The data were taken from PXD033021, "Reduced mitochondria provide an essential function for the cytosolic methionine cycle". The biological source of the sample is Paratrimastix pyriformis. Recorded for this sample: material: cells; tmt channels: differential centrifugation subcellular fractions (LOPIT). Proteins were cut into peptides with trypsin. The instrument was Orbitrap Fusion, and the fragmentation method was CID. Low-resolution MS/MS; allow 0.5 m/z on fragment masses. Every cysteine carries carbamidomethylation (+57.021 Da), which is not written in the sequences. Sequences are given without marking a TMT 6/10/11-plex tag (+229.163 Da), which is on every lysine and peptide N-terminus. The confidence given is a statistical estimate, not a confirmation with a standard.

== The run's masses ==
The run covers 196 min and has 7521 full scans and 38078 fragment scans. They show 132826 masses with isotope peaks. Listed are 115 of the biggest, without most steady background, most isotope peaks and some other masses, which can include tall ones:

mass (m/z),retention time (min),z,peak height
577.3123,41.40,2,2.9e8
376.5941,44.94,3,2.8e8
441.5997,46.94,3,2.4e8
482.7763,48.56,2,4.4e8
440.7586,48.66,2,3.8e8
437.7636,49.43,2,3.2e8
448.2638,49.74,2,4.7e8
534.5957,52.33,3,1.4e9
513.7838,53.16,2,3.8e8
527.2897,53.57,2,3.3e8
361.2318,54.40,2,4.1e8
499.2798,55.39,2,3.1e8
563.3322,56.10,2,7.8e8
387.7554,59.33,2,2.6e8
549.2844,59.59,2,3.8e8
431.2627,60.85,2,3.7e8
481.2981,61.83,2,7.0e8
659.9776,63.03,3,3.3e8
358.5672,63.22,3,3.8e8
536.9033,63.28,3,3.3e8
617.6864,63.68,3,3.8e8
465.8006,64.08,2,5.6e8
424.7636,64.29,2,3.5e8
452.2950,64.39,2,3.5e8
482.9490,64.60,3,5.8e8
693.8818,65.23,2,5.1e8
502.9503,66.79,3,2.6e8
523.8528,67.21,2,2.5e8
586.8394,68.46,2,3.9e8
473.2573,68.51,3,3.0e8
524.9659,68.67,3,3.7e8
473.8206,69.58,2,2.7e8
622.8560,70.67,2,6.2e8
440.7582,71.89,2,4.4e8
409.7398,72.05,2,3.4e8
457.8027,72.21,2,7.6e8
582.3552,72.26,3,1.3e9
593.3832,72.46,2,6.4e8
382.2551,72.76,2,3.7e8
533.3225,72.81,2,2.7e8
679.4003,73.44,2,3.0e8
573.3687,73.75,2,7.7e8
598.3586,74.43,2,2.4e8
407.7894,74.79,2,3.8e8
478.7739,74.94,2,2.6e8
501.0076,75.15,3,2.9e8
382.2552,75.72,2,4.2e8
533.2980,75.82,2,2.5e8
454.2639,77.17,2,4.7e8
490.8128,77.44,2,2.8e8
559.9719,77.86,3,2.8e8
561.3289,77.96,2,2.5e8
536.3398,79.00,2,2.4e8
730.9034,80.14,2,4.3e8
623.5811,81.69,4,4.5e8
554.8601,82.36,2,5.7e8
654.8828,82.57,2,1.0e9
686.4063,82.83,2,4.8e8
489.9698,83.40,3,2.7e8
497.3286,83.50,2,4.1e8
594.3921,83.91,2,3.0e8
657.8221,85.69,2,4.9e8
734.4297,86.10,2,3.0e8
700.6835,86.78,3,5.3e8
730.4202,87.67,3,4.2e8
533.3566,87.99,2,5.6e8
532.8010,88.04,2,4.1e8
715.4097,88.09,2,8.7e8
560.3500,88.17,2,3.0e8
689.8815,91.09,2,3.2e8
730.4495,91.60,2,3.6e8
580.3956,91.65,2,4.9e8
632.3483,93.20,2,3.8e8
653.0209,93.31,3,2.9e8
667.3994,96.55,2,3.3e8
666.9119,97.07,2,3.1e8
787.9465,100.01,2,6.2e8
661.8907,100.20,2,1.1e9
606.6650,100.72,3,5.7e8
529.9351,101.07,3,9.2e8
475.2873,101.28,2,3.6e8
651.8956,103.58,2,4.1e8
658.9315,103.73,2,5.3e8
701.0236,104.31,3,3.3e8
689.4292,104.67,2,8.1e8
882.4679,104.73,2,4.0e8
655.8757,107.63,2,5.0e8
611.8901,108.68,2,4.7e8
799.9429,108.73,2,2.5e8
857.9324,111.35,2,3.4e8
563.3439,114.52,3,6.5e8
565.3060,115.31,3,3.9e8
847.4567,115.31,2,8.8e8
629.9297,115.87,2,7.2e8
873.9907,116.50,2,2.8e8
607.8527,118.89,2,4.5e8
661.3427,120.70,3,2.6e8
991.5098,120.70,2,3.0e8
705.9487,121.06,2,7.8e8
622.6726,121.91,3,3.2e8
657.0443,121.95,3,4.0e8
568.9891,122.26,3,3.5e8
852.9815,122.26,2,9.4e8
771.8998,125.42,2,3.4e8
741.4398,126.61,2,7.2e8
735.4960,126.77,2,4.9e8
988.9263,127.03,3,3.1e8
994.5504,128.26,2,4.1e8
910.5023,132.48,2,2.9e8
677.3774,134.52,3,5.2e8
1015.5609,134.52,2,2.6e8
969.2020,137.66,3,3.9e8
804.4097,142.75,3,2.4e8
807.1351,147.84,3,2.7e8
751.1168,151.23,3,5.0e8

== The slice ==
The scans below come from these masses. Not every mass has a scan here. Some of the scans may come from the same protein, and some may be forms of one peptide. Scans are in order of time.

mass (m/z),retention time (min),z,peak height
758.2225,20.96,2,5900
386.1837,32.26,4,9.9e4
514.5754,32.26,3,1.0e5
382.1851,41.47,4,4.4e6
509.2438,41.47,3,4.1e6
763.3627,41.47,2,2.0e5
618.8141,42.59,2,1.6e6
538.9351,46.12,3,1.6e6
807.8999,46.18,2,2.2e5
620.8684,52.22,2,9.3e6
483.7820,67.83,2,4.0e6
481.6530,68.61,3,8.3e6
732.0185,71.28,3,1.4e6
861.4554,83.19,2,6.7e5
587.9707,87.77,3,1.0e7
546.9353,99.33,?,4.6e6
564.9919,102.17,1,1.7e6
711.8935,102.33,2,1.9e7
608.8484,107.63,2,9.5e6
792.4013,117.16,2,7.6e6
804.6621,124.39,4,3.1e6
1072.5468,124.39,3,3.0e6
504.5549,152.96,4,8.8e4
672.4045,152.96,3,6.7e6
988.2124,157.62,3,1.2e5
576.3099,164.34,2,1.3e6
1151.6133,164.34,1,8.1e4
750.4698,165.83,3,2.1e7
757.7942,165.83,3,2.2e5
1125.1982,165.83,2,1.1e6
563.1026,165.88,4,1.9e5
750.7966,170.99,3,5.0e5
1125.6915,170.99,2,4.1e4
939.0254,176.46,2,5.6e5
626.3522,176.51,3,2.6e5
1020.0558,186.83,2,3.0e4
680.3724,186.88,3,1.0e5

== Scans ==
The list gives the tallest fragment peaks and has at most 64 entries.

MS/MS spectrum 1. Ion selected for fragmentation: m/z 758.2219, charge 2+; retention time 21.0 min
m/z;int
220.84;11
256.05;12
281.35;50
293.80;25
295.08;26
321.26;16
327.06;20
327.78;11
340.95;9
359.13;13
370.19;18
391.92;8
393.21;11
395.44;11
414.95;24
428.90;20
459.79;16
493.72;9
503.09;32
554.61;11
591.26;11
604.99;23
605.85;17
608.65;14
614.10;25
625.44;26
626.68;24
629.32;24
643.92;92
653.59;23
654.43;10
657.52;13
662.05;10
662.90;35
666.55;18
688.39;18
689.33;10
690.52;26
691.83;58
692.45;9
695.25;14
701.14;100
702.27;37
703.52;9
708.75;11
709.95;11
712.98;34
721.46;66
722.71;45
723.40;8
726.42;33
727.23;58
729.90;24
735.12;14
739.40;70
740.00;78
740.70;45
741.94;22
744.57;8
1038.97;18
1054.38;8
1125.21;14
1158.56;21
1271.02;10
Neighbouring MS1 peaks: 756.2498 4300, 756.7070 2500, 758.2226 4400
Peptide matches: not identified

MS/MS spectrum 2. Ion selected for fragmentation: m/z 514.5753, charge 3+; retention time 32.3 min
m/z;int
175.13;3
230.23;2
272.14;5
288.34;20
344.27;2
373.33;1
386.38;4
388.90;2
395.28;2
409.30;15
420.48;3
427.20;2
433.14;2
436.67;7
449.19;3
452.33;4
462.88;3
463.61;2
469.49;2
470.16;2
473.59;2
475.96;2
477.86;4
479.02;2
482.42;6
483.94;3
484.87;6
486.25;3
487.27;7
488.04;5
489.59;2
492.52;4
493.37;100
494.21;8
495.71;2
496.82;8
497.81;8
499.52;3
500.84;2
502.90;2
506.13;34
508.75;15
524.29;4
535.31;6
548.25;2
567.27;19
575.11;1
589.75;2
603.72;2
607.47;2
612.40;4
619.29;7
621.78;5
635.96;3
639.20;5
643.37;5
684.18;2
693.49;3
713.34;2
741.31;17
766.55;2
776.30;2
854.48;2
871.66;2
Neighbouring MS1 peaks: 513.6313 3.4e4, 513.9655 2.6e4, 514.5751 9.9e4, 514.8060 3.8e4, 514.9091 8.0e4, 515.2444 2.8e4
Peptide matches: {"FGNAM(ox)HDDHPR": 0.99}
Assignments: y1 at 175.13, y2 at 272.14, y3 at 409.30, b6++ at 452.33, y8++ at 497.81, y4-H2O at 506.13, parent-H2O+++ at 508.75, y4 at 524.29, b8++ at 567.27, b4 at 619.29, b9++ at 635.96, y5 at 639.20, y6 at 776.30

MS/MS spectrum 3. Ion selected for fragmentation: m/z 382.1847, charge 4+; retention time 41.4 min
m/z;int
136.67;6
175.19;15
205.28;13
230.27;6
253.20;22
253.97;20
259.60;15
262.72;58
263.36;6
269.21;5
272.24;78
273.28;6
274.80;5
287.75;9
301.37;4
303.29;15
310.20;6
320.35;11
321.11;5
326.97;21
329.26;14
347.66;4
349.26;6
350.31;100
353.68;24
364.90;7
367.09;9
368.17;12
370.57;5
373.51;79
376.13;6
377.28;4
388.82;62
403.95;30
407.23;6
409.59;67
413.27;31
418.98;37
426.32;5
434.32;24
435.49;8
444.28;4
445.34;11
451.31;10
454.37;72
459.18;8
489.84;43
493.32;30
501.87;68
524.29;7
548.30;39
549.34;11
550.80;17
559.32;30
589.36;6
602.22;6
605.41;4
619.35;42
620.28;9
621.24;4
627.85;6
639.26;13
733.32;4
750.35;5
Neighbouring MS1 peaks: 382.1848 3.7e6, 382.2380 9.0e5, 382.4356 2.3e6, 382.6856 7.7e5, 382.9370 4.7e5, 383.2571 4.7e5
Relative to scan 2, the neutral mass is about 15.99 Da lighter. The peaks in common include scan 2's b4, y1, y2, y4 and y5. Shifted by that mass, divided by the ion's charge: scan 2's b6++ to 444.28, b8++ to 559.32, b9++ to 627.85, y8++ to 489.84.
Peptide matches: {"FGNAMHDDHPR": 0.99}
Assignments: y2++ at 136.67, y1 at 175.19, y3++ at 205.28, y6+++ at 259.60, y4++ at 262.72, y2 at 272.24, y7+++ at 303.29, y5++ at 320.35, y8+++ at 326.97, a1 at 349.26, y6++ at 388.82, b9+++ at 418.98, b2 at 434.32, b2 isotope at 435.49, b6++ at 444.28, y7-H2O++ or b10-H2O+++ at 445.34, b10+++ at 451.31, y7++ at 454.37, y8++ at 489.84, b7++ at 501.87, y4 at 524.29, b3 at 548.30, b3 isotope at 549.34, b8++ at 559.32, b4 at 619.35, b4 isotope at 620.28, b9++ at 627.85, y5 at 639.26, b5 at 750.35

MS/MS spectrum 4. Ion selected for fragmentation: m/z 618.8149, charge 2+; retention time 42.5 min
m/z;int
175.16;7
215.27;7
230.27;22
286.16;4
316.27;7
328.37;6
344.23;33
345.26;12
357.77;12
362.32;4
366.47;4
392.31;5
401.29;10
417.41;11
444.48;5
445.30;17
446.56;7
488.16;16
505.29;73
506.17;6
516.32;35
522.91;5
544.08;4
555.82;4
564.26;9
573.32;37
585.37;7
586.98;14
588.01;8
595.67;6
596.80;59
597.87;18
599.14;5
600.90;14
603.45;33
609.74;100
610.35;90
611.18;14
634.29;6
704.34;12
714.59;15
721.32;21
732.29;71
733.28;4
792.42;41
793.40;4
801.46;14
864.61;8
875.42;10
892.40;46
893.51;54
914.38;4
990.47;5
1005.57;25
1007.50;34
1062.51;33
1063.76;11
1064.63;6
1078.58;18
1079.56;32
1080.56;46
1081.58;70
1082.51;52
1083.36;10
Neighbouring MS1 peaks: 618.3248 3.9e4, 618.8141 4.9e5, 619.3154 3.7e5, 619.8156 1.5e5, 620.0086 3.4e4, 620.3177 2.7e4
Peptide matches: {"NTASECLGR": 0.99}
Assignments: y1 at 175.16, y2-NH3 at 215.27, a1 at 316.27, y3-NH3 at 328.37, b1 at 344.23, y3 at 345.26, a2 at 417.41, b2 at 445.30, y4-NH3 or a3 at 488.16, y4 at 505.29, y4 isotope at 506.17, b3 at 516.32, b4-H2O at 585.37, b4 at 603.45, parent-H2O++ at 609.74, y5 at 634.29, y6-NH3 at 704.34, y6 at 721.32, b5 at 732.29, b5 isotope at 733.28, y7 at 792.42, y7 isotope at 793.40, b6-NH3 or y8-H2O at 875.42, b6 at 892.40, y8 at 893.51, b7 at 1005.57, b8 at 1062.51

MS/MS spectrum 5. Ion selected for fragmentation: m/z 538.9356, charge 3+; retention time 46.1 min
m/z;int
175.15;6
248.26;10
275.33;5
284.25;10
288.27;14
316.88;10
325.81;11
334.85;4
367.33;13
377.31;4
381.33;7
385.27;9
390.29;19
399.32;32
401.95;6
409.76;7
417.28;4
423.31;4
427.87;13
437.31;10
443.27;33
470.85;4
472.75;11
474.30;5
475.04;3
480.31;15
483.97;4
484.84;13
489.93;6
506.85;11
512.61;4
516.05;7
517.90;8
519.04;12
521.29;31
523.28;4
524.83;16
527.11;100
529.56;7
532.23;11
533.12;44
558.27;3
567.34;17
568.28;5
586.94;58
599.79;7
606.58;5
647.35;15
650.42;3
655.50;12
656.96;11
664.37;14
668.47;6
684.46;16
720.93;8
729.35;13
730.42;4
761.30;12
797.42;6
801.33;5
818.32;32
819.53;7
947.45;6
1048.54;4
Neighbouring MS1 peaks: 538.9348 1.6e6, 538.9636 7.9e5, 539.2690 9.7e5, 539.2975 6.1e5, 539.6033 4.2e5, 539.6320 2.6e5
Peptide matches: {"HLSTEGNDDEIR": 0.99}
Assignments: y1 at 175.15, b3++ at 284.25, y2 at 288.27, b4++ at 334.85, b1 at 367.33, y6++ at 381.33, b5++ at 399.32, y7++ at 409.76, y3 at 417.28, b6++ at 427.87, y8++ at 474.30, b2 at 480.31, b7++ at 484.84, y9++ at 524.83, y4 at 532.23, parent-H2O+++ at 533.12, b3 at 567.34, b9++ at 599.79, y5 at 647.35, b4-H2O at 650.42, b10-H2O++ at 655.50, b10++ at 664.37, b4 at 668.47, b11++ at 720.93, y6 at 761.30, b5 at 797.42, y7-NH3 at 801.33, y7 at 818.32, y8 at 947.45, y9 at 1048.54

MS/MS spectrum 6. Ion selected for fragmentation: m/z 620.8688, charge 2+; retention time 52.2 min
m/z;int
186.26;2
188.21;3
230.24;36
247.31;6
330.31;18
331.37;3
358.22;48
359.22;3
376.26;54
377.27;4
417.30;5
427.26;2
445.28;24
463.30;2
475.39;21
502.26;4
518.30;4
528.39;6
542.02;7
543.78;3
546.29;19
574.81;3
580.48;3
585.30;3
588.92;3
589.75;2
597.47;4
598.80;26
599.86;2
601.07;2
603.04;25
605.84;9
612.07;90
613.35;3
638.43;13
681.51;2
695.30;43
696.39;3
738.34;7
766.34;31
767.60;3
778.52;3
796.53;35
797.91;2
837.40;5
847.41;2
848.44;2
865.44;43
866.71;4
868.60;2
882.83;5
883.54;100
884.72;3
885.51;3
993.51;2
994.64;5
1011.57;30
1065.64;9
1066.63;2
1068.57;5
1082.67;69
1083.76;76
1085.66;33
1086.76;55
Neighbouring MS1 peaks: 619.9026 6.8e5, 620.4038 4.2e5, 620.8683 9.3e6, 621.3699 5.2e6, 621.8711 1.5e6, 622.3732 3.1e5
Peptide matches: {"QSTGYVK": 0.99}
Assignments: a1 at 330.31, b1 at 358.22, y1 at 376.26, y1 isotope at 377.27, a2 at 417.30, b2-H2O at 427.26, b2 at 445.28, y2 at 475.39, a3 at 518.30, b3-H2O at 528.39, b3 at 546.29, b4-H2O at 585.30, parent-H2O++ at 612.07, y3 at 638.43, y4 at 695.30, y4 isotope at 696.39, b5 at 766.34, y5-H2O at 778.52, y5 at 796.53, b6-H2O at 847.41, b6 at 865.44, y6 at 883.54, y6 isotope at 884.72

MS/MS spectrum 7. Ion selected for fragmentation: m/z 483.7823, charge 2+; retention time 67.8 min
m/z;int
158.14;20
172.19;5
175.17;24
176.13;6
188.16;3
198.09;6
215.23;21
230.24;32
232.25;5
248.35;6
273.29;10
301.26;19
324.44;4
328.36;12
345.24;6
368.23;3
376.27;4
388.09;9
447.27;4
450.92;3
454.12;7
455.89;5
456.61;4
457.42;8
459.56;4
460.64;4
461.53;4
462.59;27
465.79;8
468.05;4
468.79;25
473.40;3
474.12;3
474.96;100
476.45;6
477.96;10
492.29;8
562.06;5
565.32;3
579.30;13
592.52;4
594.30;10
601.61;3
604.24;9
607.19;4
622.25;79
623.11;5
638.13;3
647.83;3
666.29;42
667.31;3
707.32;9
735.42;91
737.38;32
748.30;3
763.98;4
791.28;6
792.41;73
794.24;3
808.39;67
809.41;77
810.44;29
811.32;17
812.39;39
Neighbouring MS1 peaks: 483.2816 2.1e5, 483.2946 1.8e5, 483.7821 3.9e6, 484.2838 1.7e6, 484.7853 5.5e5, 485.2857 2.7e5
Peptide matches: {"ASSFLGR": 0.99}
Assignments: y1-NH3 at 158.14, y1 at 175.17, y2 at 232.25, a1 at 273.29, b1 at 301.26, y3 at 345.24, b2 at 388.09, a3 at 447.27, parent-H2O++ at 474.96, y4 at 492.29, y5 at 579.30, a4 at 594.30, b4-H2O at 604.24, b4 at 622.25, b4 isotope at 623.11, y6 at 666.29, y6 isotope at 667.31, a5 at 707.32, b5 at 735.42, b6 at 792.41

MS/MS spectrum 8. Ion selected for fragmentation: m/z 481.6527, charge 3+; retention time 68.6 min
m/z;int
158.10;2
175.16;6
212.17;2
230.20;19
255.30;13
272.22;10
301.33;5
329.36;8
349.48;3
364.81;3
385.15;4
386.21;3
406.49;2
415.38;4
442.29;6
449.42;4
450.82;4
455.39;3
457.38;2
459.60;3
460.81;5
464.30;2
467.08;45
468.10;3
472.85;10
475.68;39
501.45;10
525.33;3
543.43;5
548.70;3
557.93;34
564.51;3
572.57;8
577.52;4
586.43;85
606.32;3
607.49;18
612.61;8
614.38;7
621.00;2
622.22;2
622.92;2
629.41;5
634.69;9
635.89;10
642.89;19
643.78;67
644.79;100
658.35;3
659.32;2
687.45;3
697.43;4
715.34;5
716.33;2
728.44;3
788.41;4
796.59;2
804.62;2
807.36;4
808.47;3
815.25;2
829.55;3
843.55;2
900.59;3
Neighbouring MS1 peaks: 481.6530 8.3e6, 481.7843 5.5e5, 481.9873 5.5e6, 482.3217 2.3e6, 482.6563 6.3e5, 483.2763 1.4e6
Peptide matches: {"VLTATVKPR": 0.99}
Assignments: y1-NH3 at 158.10, y1 at 175.16, y2 at 272.22, a1 at 301.33, b1 at 329.36, y4++ at 364.81, y5++ at 415.38, b2 at 442.29, y6++ at 450.82, parent-H2O+++ at 475.68, y7++ at 501.45, b3-H2O at 525.33, b3 at 543.43, y8++ at 557.93, b7++ at 586.43, b4 at 614.38, y3 at 629.41, b8++ at 634.69, b5-H2O at 697.43, y4 at 728.44, y5 at 829.55, y6 at 900.59

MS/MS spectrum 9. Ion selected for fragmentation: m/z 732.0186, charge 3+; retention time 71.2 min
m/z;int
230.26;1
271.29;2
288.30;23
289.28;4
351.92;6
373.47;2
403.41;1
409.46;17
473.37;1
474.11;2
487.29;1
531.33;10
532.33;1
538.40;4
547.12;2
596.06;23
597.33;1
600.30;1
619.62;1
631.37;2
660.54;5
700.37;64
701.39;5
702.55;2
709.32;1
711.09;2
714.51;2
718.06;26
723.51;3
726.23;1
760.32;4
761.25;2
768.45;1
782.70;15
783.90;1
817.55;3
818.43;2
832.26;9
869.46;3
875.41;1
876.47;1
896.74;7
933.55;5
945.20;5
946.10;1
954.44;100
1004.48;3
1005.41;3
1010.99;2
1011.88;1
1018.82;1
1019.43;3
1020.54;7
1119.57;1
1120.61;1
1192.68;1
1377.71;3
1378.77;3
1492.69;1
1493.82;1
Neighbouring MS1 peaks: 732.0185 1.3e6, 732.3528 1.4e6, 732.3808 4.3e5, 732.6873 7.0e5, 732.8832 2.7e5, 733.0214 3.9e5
Peptide matches: {"KDDEEDEDEVEDLR": 0.99}
Assignments: y2 at 288.30, b2++ at 351.92, b3++ at 409.46, b4++ at 474.11, b5++ at 538.40, b6++ at 596.06, y5 at 631.37, b7++ at 660.54, b8++ at 718.06, y6 at 760.32, b9++ at 782.70, b3 at 817.55, b10++ at 832.26, b11++ at 896.74, b12-H2O++ at 945.20, y8 at 1004.48, y8 isotope at 1005.41, y9 at 1119.57, y11 at 1377.71, y11 isotope at 1378.77, y12 at 1492.69, y12 isotope at 1493.82

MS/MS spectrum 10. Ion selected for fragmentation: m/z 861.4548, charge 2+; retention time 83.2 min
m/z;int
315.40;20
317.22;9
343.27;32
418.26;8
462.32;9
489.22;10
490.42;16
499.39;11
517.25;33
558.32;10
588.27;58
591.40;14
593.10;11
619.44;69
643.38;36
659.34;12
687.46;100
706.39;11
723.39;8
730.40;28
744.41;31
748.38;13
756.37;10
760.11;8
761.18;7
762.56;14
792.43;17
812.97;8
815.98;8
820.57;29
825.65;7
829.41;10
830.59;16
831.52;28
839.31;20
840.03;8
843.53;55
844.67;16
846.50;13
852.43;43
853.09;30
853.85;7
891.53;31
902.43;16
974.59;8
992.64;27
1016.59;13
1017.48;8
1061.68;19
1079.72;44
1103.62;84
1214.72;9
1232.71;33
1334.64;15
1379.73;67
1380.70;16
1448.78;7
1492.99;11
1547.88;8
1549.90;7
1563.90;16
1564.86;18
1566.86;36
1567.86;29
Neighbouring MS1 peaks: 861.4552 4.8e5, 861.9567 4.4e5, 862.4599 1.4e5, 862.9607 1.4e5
Peptide matches: {"LFESNATSPSANVR": 0.99}
Assignments: a1 at 315.40, b1 at 343.27, a2 at 462.32, b2 at 490.42, a3 at 591.40, b3 at 619.44, y6 at 643.38, b4 at 706.39, y7 at 730.40, a5 at 792.43, b5 at 820.57, y8 at 831.52, parent-H2O++ at 852.43, b6 at 891.53, y9 at 902.43, b7-H2O at 974.59, b7 at 992.64, y10 at 1016.59, y10 isotope at 1017.48, b8-H2O at 1061.68, b8 at 1079.72, y11 at 1103.62, y12-H2O at 1214.72, y12 at 1232.71, b11 at 1334.64, y13 at 1379.73, y13 isotope at 1380.70, b12 at 1448.78, b13 at 1547.88

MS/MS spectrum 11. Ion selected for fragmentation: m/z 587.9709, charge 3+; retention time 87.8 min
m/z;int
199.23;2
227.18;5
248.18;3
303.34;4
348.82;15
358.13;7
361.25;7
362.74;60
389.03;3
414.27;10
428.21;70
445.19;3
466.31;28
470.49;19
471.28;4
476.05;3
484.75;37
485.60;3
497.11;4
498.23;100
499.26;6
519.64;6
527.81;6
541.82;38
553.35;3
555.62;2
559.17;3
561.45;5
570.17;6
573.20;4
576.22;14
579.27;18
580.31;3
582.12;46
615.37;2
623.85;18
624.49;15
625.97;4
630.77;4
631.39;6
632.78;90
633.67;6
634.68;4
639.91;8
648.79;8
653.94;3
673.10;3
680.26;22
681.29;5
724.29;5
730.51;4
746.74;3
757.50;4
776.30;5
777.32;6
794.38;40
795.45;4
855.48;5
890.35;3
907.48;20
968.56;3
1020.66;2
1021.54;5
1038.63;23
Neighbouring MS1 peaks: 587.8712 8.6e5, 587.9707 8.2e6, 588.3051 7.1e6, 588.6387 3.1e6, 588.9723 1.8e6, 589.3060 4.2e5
Peptide matches: {"MHPEMLNTLYQR": 0.99}
Assignments: b1 at 361.25, b4++ at 362.74, b5++ at 428.21, y3 at 466.31, b6++ at 484.75, b2 at 498.23, b2 isotope at 499.26, b7++ at 541.82, y4 at 579.27, y4 isotope at 580.31, parent-H2O+++ at 582.12, y10-H2O++ at 623.85, y10++ at 632.78, b9-H2O++ at 639.91, b9++ at 648.79, y5 at 680.26, y5 isotope at 681.29, b4 at 724.29, b10++ at 730.51, y6 or b11++ at 794.38, b5 at 855.48, y7 at 907.48, b6 at 968.56, y8-NH3 at 1021.54, y8 at 1038.63

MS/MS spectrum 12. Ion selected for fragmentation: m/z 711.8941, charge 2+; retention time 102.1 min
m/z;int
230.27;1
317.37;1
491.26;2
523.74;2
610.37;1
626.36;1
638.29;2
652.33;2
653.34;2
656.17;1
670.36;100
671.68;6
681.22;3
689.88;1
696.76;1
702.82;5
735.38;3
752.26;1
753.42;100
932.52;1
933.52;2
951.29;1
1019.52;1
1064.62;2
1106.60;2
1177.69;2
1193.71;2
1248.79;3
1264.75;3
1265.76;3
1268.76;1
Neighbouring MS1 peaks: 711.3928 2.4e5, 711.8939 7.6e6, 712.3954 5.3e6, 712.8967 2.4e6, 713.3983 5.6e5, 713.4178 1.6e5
Peptide matches: {"SSSFDPTLLAR": 0.99}
Assignments: y6 at 670.36, parent-H2O++ at 702.82, b5-H2O at 735.38, b5 at 753.42, b8 at 1064.62, y10 at 1106.60, b9 at 1177.69, b10 at 1248.79

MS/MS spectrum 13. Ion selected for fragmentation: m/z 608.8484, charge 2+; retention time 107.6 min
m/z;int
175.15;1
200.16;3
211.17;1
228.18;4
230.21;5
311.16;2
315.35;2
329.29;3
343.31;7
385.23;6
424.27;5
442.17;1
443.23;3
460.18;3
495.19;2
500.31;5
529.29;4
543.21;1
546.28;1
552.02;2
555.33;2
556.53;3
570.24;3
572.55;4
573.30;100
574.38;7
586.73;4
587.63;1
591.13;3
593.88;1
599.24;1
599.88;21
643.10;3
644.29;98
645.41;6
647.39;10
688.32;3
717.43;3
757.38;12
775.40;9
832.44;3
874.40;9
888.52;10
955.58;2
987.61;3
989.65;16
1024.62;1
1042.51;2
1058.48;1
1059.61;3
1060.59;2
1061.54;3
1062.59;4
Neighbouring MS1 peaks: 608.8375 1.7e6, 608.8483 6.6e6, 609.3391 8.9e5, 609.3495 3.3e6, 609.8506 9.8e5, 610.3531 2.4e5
Peptide matches: {"LWDLPTSR": 0.99}
Assignments: y1 at 175.15, a1 at 315.35, b1 at 343.31, y4-H2O at 442.17, y4-NH3 at 443.23, y4 at 460.18, b2 at 529.29, y5-H2O at 555.33, y5 at 573.30, y5 isotope at 574.38, parent-H2O++ at 599.88, b3 at 644.29, b3 isotope at 645.41, y6 at 688.32, b4 at 757.38, y7 at 874.40, b6 at 955.58, b7 at 1042.51

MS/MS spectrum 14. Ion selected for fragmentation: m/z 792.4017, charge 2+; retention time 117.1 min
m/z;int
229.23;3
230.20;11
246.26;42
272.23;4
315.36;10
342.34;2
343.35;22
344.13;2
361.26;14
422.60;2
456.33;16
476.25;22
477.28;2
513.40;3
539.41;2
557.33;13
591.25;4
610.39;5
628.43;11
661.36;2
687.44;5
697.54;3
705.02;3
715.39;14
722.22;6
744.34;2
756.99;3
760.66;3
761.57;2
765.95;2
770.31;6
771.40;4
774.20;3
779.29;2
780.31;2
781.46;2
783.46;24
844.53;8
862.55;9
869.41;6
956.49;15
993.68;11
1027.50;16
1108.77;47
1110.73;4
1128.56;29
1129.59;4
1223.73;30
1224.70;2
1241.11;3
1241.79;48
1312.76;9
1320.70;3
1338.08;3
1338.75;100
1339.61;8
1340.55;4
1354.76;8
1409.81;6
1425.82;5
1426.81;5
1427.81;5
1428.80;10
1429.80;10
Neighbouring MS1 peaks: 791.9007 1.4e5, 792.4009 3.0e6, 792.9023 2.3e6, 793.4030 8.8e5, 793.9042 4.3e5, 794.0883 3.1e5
Peptide matches: {"ILTASFMDDDAR": 0.99}
Assignments: y2-NH3 at 229.23, y2 at 246.26, a1 at 315.36, b1 at 343.35, y3 at 361.26, b2 at 456.33, y4 at 476.25, y4 isotope at 477.28, b3-H2O at 539.41, b3 at 557.33, y5 at 591.25, b4-H2O at 610.39, b4 at 628.43, b5-H2O at 697.54, b5 at 715.39, y6 at 722.22, parent-H2O++ at 783.46, b6-H2O at 844.53, b6 at 862.55, y7 at 869.41, y8 at 956.49, b7 at 993.68, y9 at 1027.50, b8 at 1108.77, y10 at 1128.56, y10 isotope at 1129.59, b9 at 1223.73, y11 at 1241.79, b10-H2O at 1320.70, b10 at 1338.75, b10 isotope at 1339.61, b11 at 1409.81

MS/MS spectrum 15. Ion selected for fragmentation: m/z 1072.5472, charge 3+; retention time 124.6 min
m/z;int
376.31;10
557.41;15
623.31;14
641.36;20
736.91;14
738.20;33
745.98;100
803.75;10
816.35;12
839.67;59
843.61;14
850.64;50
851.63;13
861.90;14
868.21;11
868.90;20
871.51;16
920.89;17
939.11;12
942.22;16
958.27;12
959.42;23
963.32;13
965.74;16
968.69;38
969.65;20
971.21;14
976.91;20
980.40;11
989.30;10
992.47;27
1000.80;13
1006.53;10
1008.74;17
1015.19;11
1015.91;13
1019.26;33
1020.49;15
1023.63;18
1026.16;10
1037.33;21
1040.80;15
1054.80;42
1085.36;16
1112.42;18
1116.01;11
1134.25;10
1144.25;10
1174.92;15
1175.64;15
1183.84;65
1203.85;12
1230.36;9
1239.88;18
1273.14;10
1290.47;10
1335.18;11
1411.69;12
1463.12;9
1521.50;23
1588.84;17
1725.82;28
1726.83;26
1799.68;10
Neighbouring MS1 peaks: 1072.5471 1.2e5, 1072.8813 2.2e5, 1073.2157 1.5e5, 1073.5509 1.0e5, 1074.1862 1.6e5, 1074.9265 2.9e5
Peptide matches: {"DYDDEPAEEGFLDPAKDPYLTK": 0.90}
Assignments: y1 at 376.31, b3 at 623.31, b4 at 738.20, y9++ at 745.98, y10++ at 803.75, y5 at 850.64, y5 isotope at 851.63, y21+++ at 958.27, y6 at 965.74, b17++ at 1183.84, y18++ at 1239.88, b21-H2O++ at 1411.69, b13 at 1725.82, b13 isotope at 1726.83

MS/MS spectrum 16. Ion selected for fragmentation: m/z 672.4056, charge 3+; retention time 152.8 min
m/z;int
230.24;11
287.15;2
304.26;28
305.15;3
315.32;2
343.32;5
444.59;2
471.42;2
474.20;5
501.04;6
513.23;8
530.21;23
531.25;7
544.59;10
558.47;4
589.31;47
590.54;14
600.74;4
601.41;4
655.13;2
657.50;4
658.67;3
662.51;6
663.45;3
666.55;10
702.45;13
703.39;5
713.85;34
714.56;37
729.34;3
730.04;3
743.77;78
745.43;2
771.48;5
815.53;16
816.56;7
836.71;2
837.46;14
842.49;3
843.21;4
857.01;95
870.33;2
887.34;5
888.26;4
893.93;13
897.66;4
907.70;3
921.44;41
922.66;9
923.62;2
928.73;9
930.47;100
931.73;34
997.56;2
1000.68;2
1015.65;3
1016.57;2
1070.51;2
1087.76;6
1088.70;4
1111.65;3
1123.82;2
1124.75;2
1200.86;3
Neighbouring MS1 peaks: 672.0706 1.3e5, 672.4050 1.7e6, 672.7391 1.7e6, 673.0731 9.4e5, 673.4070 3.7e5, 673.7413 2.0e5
Peptide matches: {"LMDLLLSLKPEER": 0.99}
Assignments: y2 at 304.26, a1 at 315.32, b1 at 343.32, b2 at 474.20, y6++ at 501.04, y4-NH3 at 513.23, y4 at 530.21, y4 isotope at 531.25, y7++ at 544.59, b3 at 589.31, y9++ at 657.50, parent-H2O+++ at 666.55, b4 at 702.45, b4 isotope at 703.39, y10++ at 713.85, b9++ at 743.77, y11++ at 771.48, b5 at 815.53, b5 isotope at 816.56, y12++ at 837.46, b11++ at 857.01, b12++ at 921.44, b6 at 928.73, y6 at 1000.68, b7 at 1015.65, b7 isotope at 1016.57, y7 at 1087.76, y7 isotope at 1088.70, y8 at 1200.86

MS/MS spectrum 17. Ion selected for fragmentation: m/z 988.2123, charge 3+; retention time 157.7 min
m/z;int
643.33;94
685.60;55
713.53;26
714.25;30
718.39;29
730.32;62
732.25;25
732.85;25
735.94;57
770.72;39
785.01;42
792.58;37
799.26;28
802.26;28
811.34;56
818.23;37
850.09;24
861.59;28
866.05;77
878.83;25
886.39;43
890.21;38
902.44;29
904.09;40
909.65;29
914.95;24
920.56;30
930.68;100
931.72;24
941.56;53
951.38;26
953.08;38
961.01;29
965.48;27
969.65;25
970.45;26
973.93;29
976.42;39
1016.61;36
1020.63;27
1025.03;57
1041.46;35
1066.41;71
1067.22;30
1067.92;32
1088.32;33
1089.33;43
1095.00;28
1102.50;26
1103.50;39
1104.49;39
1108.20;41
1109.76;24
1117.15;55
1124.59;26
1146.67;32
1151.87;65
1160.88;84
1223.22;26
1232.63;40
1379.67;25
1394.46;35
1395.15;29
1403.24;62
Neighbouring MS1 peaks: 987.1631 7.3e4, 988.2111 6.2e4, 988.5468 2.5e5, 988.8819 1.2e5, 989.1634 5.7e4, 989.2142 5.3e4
Against scan 10, this peptide measures about 1240.72 Da heavier. Shared peaks include that scan's y6, y7, y9, y10, y11, y12 and y13.
Peptide matches: {"LTVLRPEAFLTLFESNATSPSANVR": 0.99}
Assignments: y6 at 643.33, b10++ at 685.60, y7 at 730.32, b11++ at 735.94, b12++ at 792.58, b13++ at 866.05, y9 at 902.44, b6 at 909.65, b14++ at 930.68, b15++ at 973.93, y10 at 1016.61, b7-H2O at 1020.63, y11 at 1103.50, b8 at 1109.76, b18++ at 1117.15, b19++ at 1160.88, y12 at 1232.63, y13 at 1379.67, b24++ at 1395.15

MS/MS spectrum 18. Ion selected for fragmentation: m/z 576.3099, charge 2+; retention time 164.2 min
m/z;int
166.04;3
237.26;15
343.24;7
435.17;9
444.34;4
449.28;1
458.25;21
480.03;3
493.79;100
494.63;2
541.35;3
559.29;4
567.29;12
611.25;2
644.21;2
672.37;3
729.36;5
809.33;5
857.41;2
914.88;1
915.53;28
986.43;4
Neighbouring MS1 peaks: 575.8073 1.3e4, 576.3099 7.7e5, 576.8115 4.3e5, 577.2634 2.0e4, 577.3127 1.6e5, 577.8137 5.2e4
Peptide matches: {"IPTMGWAF": 0.99}
Assignments: y1 at 166.04, y2 at 237.26, b1 at 343.24, b3 at 541.35, parent-H2O++ at 567.29, y5 at 611.25, b4 at 672.37, b5 at 729.36, y7 at 809.33, b6 at 915.53, b7 at 986.43

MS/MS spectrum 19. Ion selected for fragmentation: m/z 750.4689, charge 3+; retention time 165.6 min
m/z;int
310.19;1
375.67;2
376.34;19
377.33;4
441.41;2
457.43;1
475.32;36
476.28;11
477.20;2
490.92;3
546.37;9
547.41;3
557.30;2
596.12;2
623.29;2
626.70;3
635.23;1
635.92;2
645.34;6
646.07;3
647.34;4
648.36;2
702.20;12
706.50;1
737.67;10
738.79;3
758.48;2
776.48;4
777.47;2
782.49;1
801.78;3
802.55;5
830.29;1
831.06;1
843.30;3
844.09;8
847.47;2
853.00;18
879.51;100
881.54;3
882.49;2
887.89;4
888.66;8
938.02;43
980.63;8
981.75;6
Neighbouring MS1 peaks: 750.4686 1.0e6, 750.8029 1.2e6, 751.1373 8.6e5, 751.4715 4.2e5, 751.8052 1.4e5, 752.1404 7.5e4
Peptide matches: {"DVLPQVVPIVLAETAVK": 0.99}
Assignments: y1 at 376.34, y1 isotope at 377.33, y2 at 475.32, y2 isotope at 476.28, y3 at 546.37, y3 isotope at 547.41, b10++ at 645.34, y4 at 647.34, y4 isotope at 648.36, b11++ at 702.20, b12++ at 737.67, y5 at 776.48, y5 isotope at 777.47, y6 at 847.47, b14++ at 853.00, b15-H2O++ at 879.51, b6 at 881.54, b6 isotope at 882.49, b16++ at 938.02, b7 at 980.63, b7 isotope at 981.75

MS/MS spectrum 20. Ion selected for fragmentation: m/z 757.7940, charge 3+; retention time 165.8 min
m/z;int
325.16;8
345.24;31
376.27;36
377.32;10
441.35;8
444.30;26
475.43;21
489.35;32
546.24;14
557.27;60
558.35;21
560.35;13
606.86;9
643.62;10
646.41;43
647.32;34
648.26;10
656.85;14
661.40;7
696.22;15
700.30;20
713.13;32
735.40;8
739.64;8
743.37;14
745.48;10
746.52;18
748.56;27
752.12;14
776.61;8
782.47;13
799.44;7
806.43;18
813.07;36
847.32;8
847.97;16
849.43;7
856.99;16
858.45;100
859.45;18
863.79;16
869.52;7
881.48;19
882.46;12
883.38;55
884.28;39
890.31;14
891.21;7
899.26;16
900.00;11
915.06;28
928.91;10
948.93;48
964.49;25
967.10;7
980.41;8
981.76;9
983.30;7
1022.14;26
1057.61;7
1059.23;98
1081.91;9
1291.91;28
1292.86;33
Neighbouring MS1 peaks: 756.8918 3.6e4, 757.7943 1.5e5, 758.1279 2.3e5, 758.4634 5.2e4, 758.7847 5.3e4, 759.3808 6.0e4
Against scan 19, the neutral mass is about 21.98 Da heavier. Recurring here: that scan's b6, b7, y1, y2 and y3. Moved by the same mass, divided by the ion's charge: scan 19's b14++ to 863.79, b16++ to 948.93, y6 to 869.52.
Peptide matches: {"DVLPQVVPIVLAETAVK + a sodium ion in place of a proton (+21.982 Da) (site open)": 0.90}
Assignments: b1 at 345.24, y1 at 376.27, y1 isotope at 377.32, b6++ at 441.35, b2 at 444.30, y2 at 475.43, y3 at 546.24, b3 at 557.27, b3 isotope at 558.35, y10++ at 646.41, y11++ at 696.22, y12++ at 745.48, parent-H2O+++ at 752.12, b5 at 782.47, b13++ at 813.07, y14++ at 858.45, b14++ at 863.79, y6 at 869.52, b6 at 881.48, b6 isotope at 882.46, b15-H2O++ at 890.31, b15++ at 899.26, y15++ at 915.06, b16++ at 948.93, y16++ or y7-H2O at 964.49, b7 at 980.41, y10 at 1291.91

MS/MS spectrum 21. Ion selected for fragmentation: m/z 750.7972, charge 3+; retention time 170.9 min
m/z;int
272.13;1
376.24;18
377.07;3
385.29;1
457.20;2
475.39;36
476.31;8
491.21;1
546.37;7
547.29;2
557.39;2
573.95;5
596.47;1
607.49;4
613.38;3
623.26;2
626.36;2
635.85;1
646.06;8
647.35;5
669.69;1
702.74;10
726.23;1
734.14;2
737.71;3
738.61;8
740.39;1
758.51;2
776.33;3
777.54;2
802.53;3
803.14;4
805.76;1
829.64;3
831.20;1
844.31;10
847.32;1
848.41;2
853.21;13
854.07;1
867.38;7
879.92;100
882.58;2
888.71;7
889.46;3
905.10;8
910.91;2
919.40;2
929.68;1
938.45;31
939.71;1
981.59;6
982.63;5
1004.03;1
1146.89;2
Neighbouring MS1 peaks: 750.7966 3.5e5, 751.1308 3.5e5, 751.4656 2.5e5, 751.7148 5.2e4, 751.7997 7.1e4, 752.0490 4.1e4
Compared with scan 19, this peptide measures about 0.98 Da heavier. The peaks in common include scan 19's b14++, b16++, y1, y2, y3, y4 and y5.
Peptide matches: {"DVLPQ(deam)VVPIVLAETAVK": 0.95}
Assignments: y1 at 376.24, y1 isotope at 377.07, y2 at 475.39, y2 isotope at 476.31, y3 at 546.37, y3 isotope at 547.29, b10++ at 646.06, y4 at 647.35, b11++ at 702.74, y5 at 776.33, b13++ at 802.53, b14-H2O++ at 844.31, b14++ at 853.21, b15-H2O++ at 879.92, b15++ at 888.71, b16++ at 938.45, b7 at 981.59, b7 isotope at 982.63

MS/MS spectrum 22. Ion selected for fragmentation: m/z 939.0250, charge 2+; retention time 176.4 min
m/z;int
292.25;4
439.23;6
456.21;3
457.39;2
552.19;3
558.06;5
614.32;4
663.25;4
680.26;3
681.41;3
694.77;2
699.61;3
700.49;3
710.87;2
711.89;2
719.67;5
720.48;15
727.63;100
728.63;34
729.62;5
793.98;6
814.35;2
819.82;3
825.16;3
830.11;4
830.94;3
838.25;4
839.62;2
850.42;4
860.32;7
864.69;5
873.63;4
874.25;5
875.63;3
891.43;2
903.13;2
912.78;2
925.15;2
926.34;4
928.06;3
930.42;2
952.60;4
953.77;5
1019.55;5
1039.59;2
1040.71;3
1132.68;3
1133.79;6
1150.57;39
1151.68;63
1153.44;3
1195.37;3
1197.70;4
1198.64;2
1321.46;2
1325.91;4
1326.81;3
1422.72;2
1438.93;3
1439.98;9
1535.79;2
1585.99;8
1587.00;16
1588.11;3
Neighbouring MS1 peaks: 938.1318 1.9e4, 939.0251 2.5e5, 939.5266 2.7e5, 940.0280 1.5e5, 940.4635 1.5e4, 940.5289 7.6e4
Peptide matches: {"LLTGIPQSGTQLFCL": 0.99}
Assignments: y2 at 292.25, y3 at 439.23, y4 at 552.19, b4 at 614.32, y5 at 680.26, a5 at 699.61, b5 at 727.63, b5 isotope at 728.63, b7 at 952.60, b8 at 1039.59, y10-H2O at 1132.68, y10 at 1150.57, b10 at 1197.70, b10 isotope at 1198.64, b11 at 1325.91, b11 isotope at 1326.81, b12 at 1438.93, b13 at 1585.99

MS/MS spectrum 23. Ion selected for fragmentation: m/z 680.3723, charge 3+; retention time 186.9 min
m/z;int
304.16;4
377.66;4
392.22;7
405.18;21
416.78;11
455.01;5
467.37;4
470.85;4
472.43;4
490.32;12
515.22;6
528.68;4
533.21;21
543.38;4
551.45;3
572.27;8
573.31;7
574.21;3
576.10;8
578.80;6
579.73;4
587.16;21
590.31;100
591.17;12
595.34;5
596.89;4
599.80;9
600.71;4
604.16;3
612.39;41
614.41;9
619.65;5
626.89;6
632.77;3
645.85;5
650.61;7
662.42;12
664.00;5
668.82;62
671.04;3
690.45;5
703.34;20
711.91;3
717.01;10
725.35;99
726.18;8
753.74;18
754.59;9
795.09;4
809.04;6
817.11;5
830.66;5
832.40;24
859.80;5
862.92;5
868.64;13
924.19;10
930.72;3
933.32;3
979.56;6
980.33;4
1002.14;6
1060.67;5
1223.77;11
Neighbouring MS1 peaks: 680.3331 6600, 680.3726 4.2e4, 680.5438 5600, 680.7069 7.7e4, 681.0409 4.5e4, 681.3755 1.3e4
Peptide matches: {"LSIFAAFDELLGQTER": 0.99}
Assignments: y2 at 304.16, y3 at 405.18, b6++ at 416.78, b7++ at 490.32, y4 at 533.21, b3 at 543.38, y5-H2O at 572.27, y5 at 590.31, y5 isotope at 591.17, b9++ at 612.39, a4 at 662.42, b10++ at 668.82, b4 at 690.45, y6 at 703.34, b11++ at 725.35, b12++ at 753.74, b6 at 832.40, b14++ at 868.64, b15-H2O++ at 924.19, b7 at 979.56, b9 at 1223.77

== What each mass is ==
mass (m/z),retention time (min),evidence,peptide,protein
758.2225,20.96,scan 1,no label,-
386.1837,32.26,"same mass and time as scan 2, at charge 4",FGNAM(ox)HDDHPR,Cullin-associated NEDD8-dissociated protein 1 (A0ABQ8UUC3)
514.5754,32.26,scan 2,FGNAM(ox)HDDHPR,Cullin-associated NEDD8-dissociated protein 1 (A0ABQ8UUC3)
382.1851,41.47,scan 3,FGNAMHDDHPR,Cullin-associated NEDD8-dissociated protein 1 (A0ABQ8UUC3)
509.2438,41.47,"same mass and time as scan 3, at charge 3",FGNAMHDDHPR,Cullin-associated NEDD8-dissociated protein 1 (A0ABQ8UUC3)
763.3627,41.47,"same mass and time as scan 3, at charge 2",FGNAMHDDHPR,Cullin-associated NEDD8-dissociated protein 1 (A0ABQ8UUC3)
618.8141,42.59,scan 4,NTASECLGR,Cullin-associated NEDD8-dissociated protein 1 (A0ABQ8UUC3)
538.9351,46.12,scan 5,HLSTEGNDDEIR,Cullin-associated NEDD8-dissociated protein 1 (A0ABQ8UUC3)
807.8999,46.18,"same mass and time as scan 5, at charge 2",HLSTEGNDDEIR,Cullin-associated NEDD8-dissociated protein 1 (A0ABQ8UUC3)
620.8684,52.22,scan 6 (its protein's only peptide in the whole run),QSTGYVK,Dolichol-phosphate mannosyltransferase subunit 3 (A0ABQ8U3H1) (rests on one peptide)
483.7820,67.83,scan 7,ASSFLGR,BOS complex subunit TMEM147 (A0ABQ8UTJ4)
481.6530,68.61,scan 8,VLTATVKPR,Cullin-associated NEDD8-dissociated protein 1 (A0ABQ8UUC3)
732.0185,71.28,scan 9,KDDEEDEDEVEDLR,Periodic tryptophan protein 1 (A0ABQ8UIM8)
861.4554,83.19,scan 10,LFESNATSPSANVR,Cullin-associated NEDD8-dissociated protein 1 (A0ABQ8UUC3)
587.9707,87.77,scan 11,MHPEMLNTLYQR,Cullin-associated NEDD8-dissociated protein 1 (A0ABQ8UUC3)
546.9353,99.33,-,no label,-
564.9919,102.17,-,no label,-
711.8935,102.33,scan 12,SSSFDPTLLAR,BOS complex subunit TMEM147 (A0ABQ8UTJ4)
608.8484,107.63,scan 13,LWDLPTSR,Periodic tryptophan protein 1 (A0ABQ8UIM8)
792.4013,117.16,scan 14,ILTASFMDDDAR,Periodic tryptophan protein 1 (A0ABQ8UIM8)
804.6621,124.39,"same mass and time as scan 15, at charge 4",DYDDEPAEEGFLDPAKDPYLTK,Periodic tryptophan protein 1 (A0ABQ8UIM8)
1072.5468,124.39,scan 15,DYDDEPAEEGFLDPAKDPYLTK,Periodic tryptophan protein 1 (A0ABQ8UIM8)
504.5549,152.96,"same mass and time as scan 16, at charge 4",LMDLLLSLKPEER,Cullin-associated NEDD8-dissociated protein 1 (A0ABQ8UUC3)
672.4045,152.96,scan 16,LMDLLLSLKPEER,Cullin-associated NEDD8-dissociated protein 1 (A0ABQ8UUC3)
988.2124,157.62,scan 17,LTVLRPEAFLTLFESNATSPSANVR,Cullin-associated NEDD8-dissociated protein 1 (A0ABQ8UUC3)
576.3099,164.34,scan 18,IPTMGWAF,BOS complex subunit TMEM147 (A0ABQ8UTJ4)
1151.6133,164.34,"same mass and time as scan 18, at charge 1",IPTMGWAF,BOS complex subunit TMEM147 (A0ABQ8UTJ4)
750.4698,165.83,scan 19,DVLPQVVPIVLAETAVK,Cullin-associated NEDD8-dissociated protein 1 (A0ABQ8UUC3)
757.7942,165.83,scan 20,"DVLPQVVPIVLAETAVK and a sodium ion in place of a proton (+21.982 Da), position not fixed by the fragments",Cullin-associated NEDD8-dissociated protein 1 (A0ABQ8UUC3)
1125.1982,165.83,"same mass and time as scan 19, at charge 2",DVLPQVVPIVLAETAVK,Cullin-associated NEDD8-dissociated protein 1 (A0ABQ8UUC3)
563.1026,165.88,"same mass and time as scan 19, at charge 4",DVLPQVVPIVLAETAVK,Cullin-associated NEDD8-dissociated protein 1 (A0ABQ8UUC3)
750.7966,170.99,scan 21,DVLPQ(deam)VVPIVLAETAVK,Cullin-associated NEDD8-dissociated protein 1 (A0ABQ8UUC3)
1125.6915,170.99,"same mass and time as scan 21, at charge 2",DVLPQ(deam)VVPIVLAETAVK,Cullin-associated NEDD8-dissociated protein 1 (A0ABQ8UUC3)
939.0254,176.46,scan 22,LLTGIPQSGTQLFCL,Cullin-associated NEDD8-dissociated protein 1 (A0ABQ8UUC3)
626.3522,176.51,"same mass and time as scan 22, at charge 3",LLTGIPQSGTQLFCL,Cullin-associated NEDD8-dissociated protein 1 (A0ABQ8UUC3)
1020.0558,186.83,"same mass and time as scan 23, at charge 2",LSIFAAFDELLGQTER,Cullin-associated NEDD8-dissociated protein 1 (A0ABQ8UUC3)
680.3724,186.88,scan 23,LSIFAAFDELLGQTER,Cullin-associated NEDD8-dissociated protein 1 (A0ABQ8UUC3)

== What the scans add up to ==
- Scans 2, 3, 4, 5, 8, 10, 11, 16, 17, 19, 20, 21, 22 and 23: 11 peptides of Cullin-associated NEDD8-dissociated protein 1 (PAPYR_1660, A0ABQ8UUC3). These scans cover residues 96-108, 138-152, 162-172, 263-274, 361-372, 390-405, 1020-1053, 1114-1130 and 1278-1286 of its 1309 residues.
- Scans 7, 12 and 18: 3 peptides of BOS complex subunit TMEM147 (PAPYR_3786, A0ABQ8UTJ4). These scans cover residues 97-104, 124-134 and 161-167 of its 221 residues.
- Scans 9, 13, 14 and 15: 4 peptides of Periodic tryptophan protein 1 (PAPYR_5150, A0ABQ8UIM8). These scans cover residues 78-113, 279-286 and 436-447 of its 497 residues.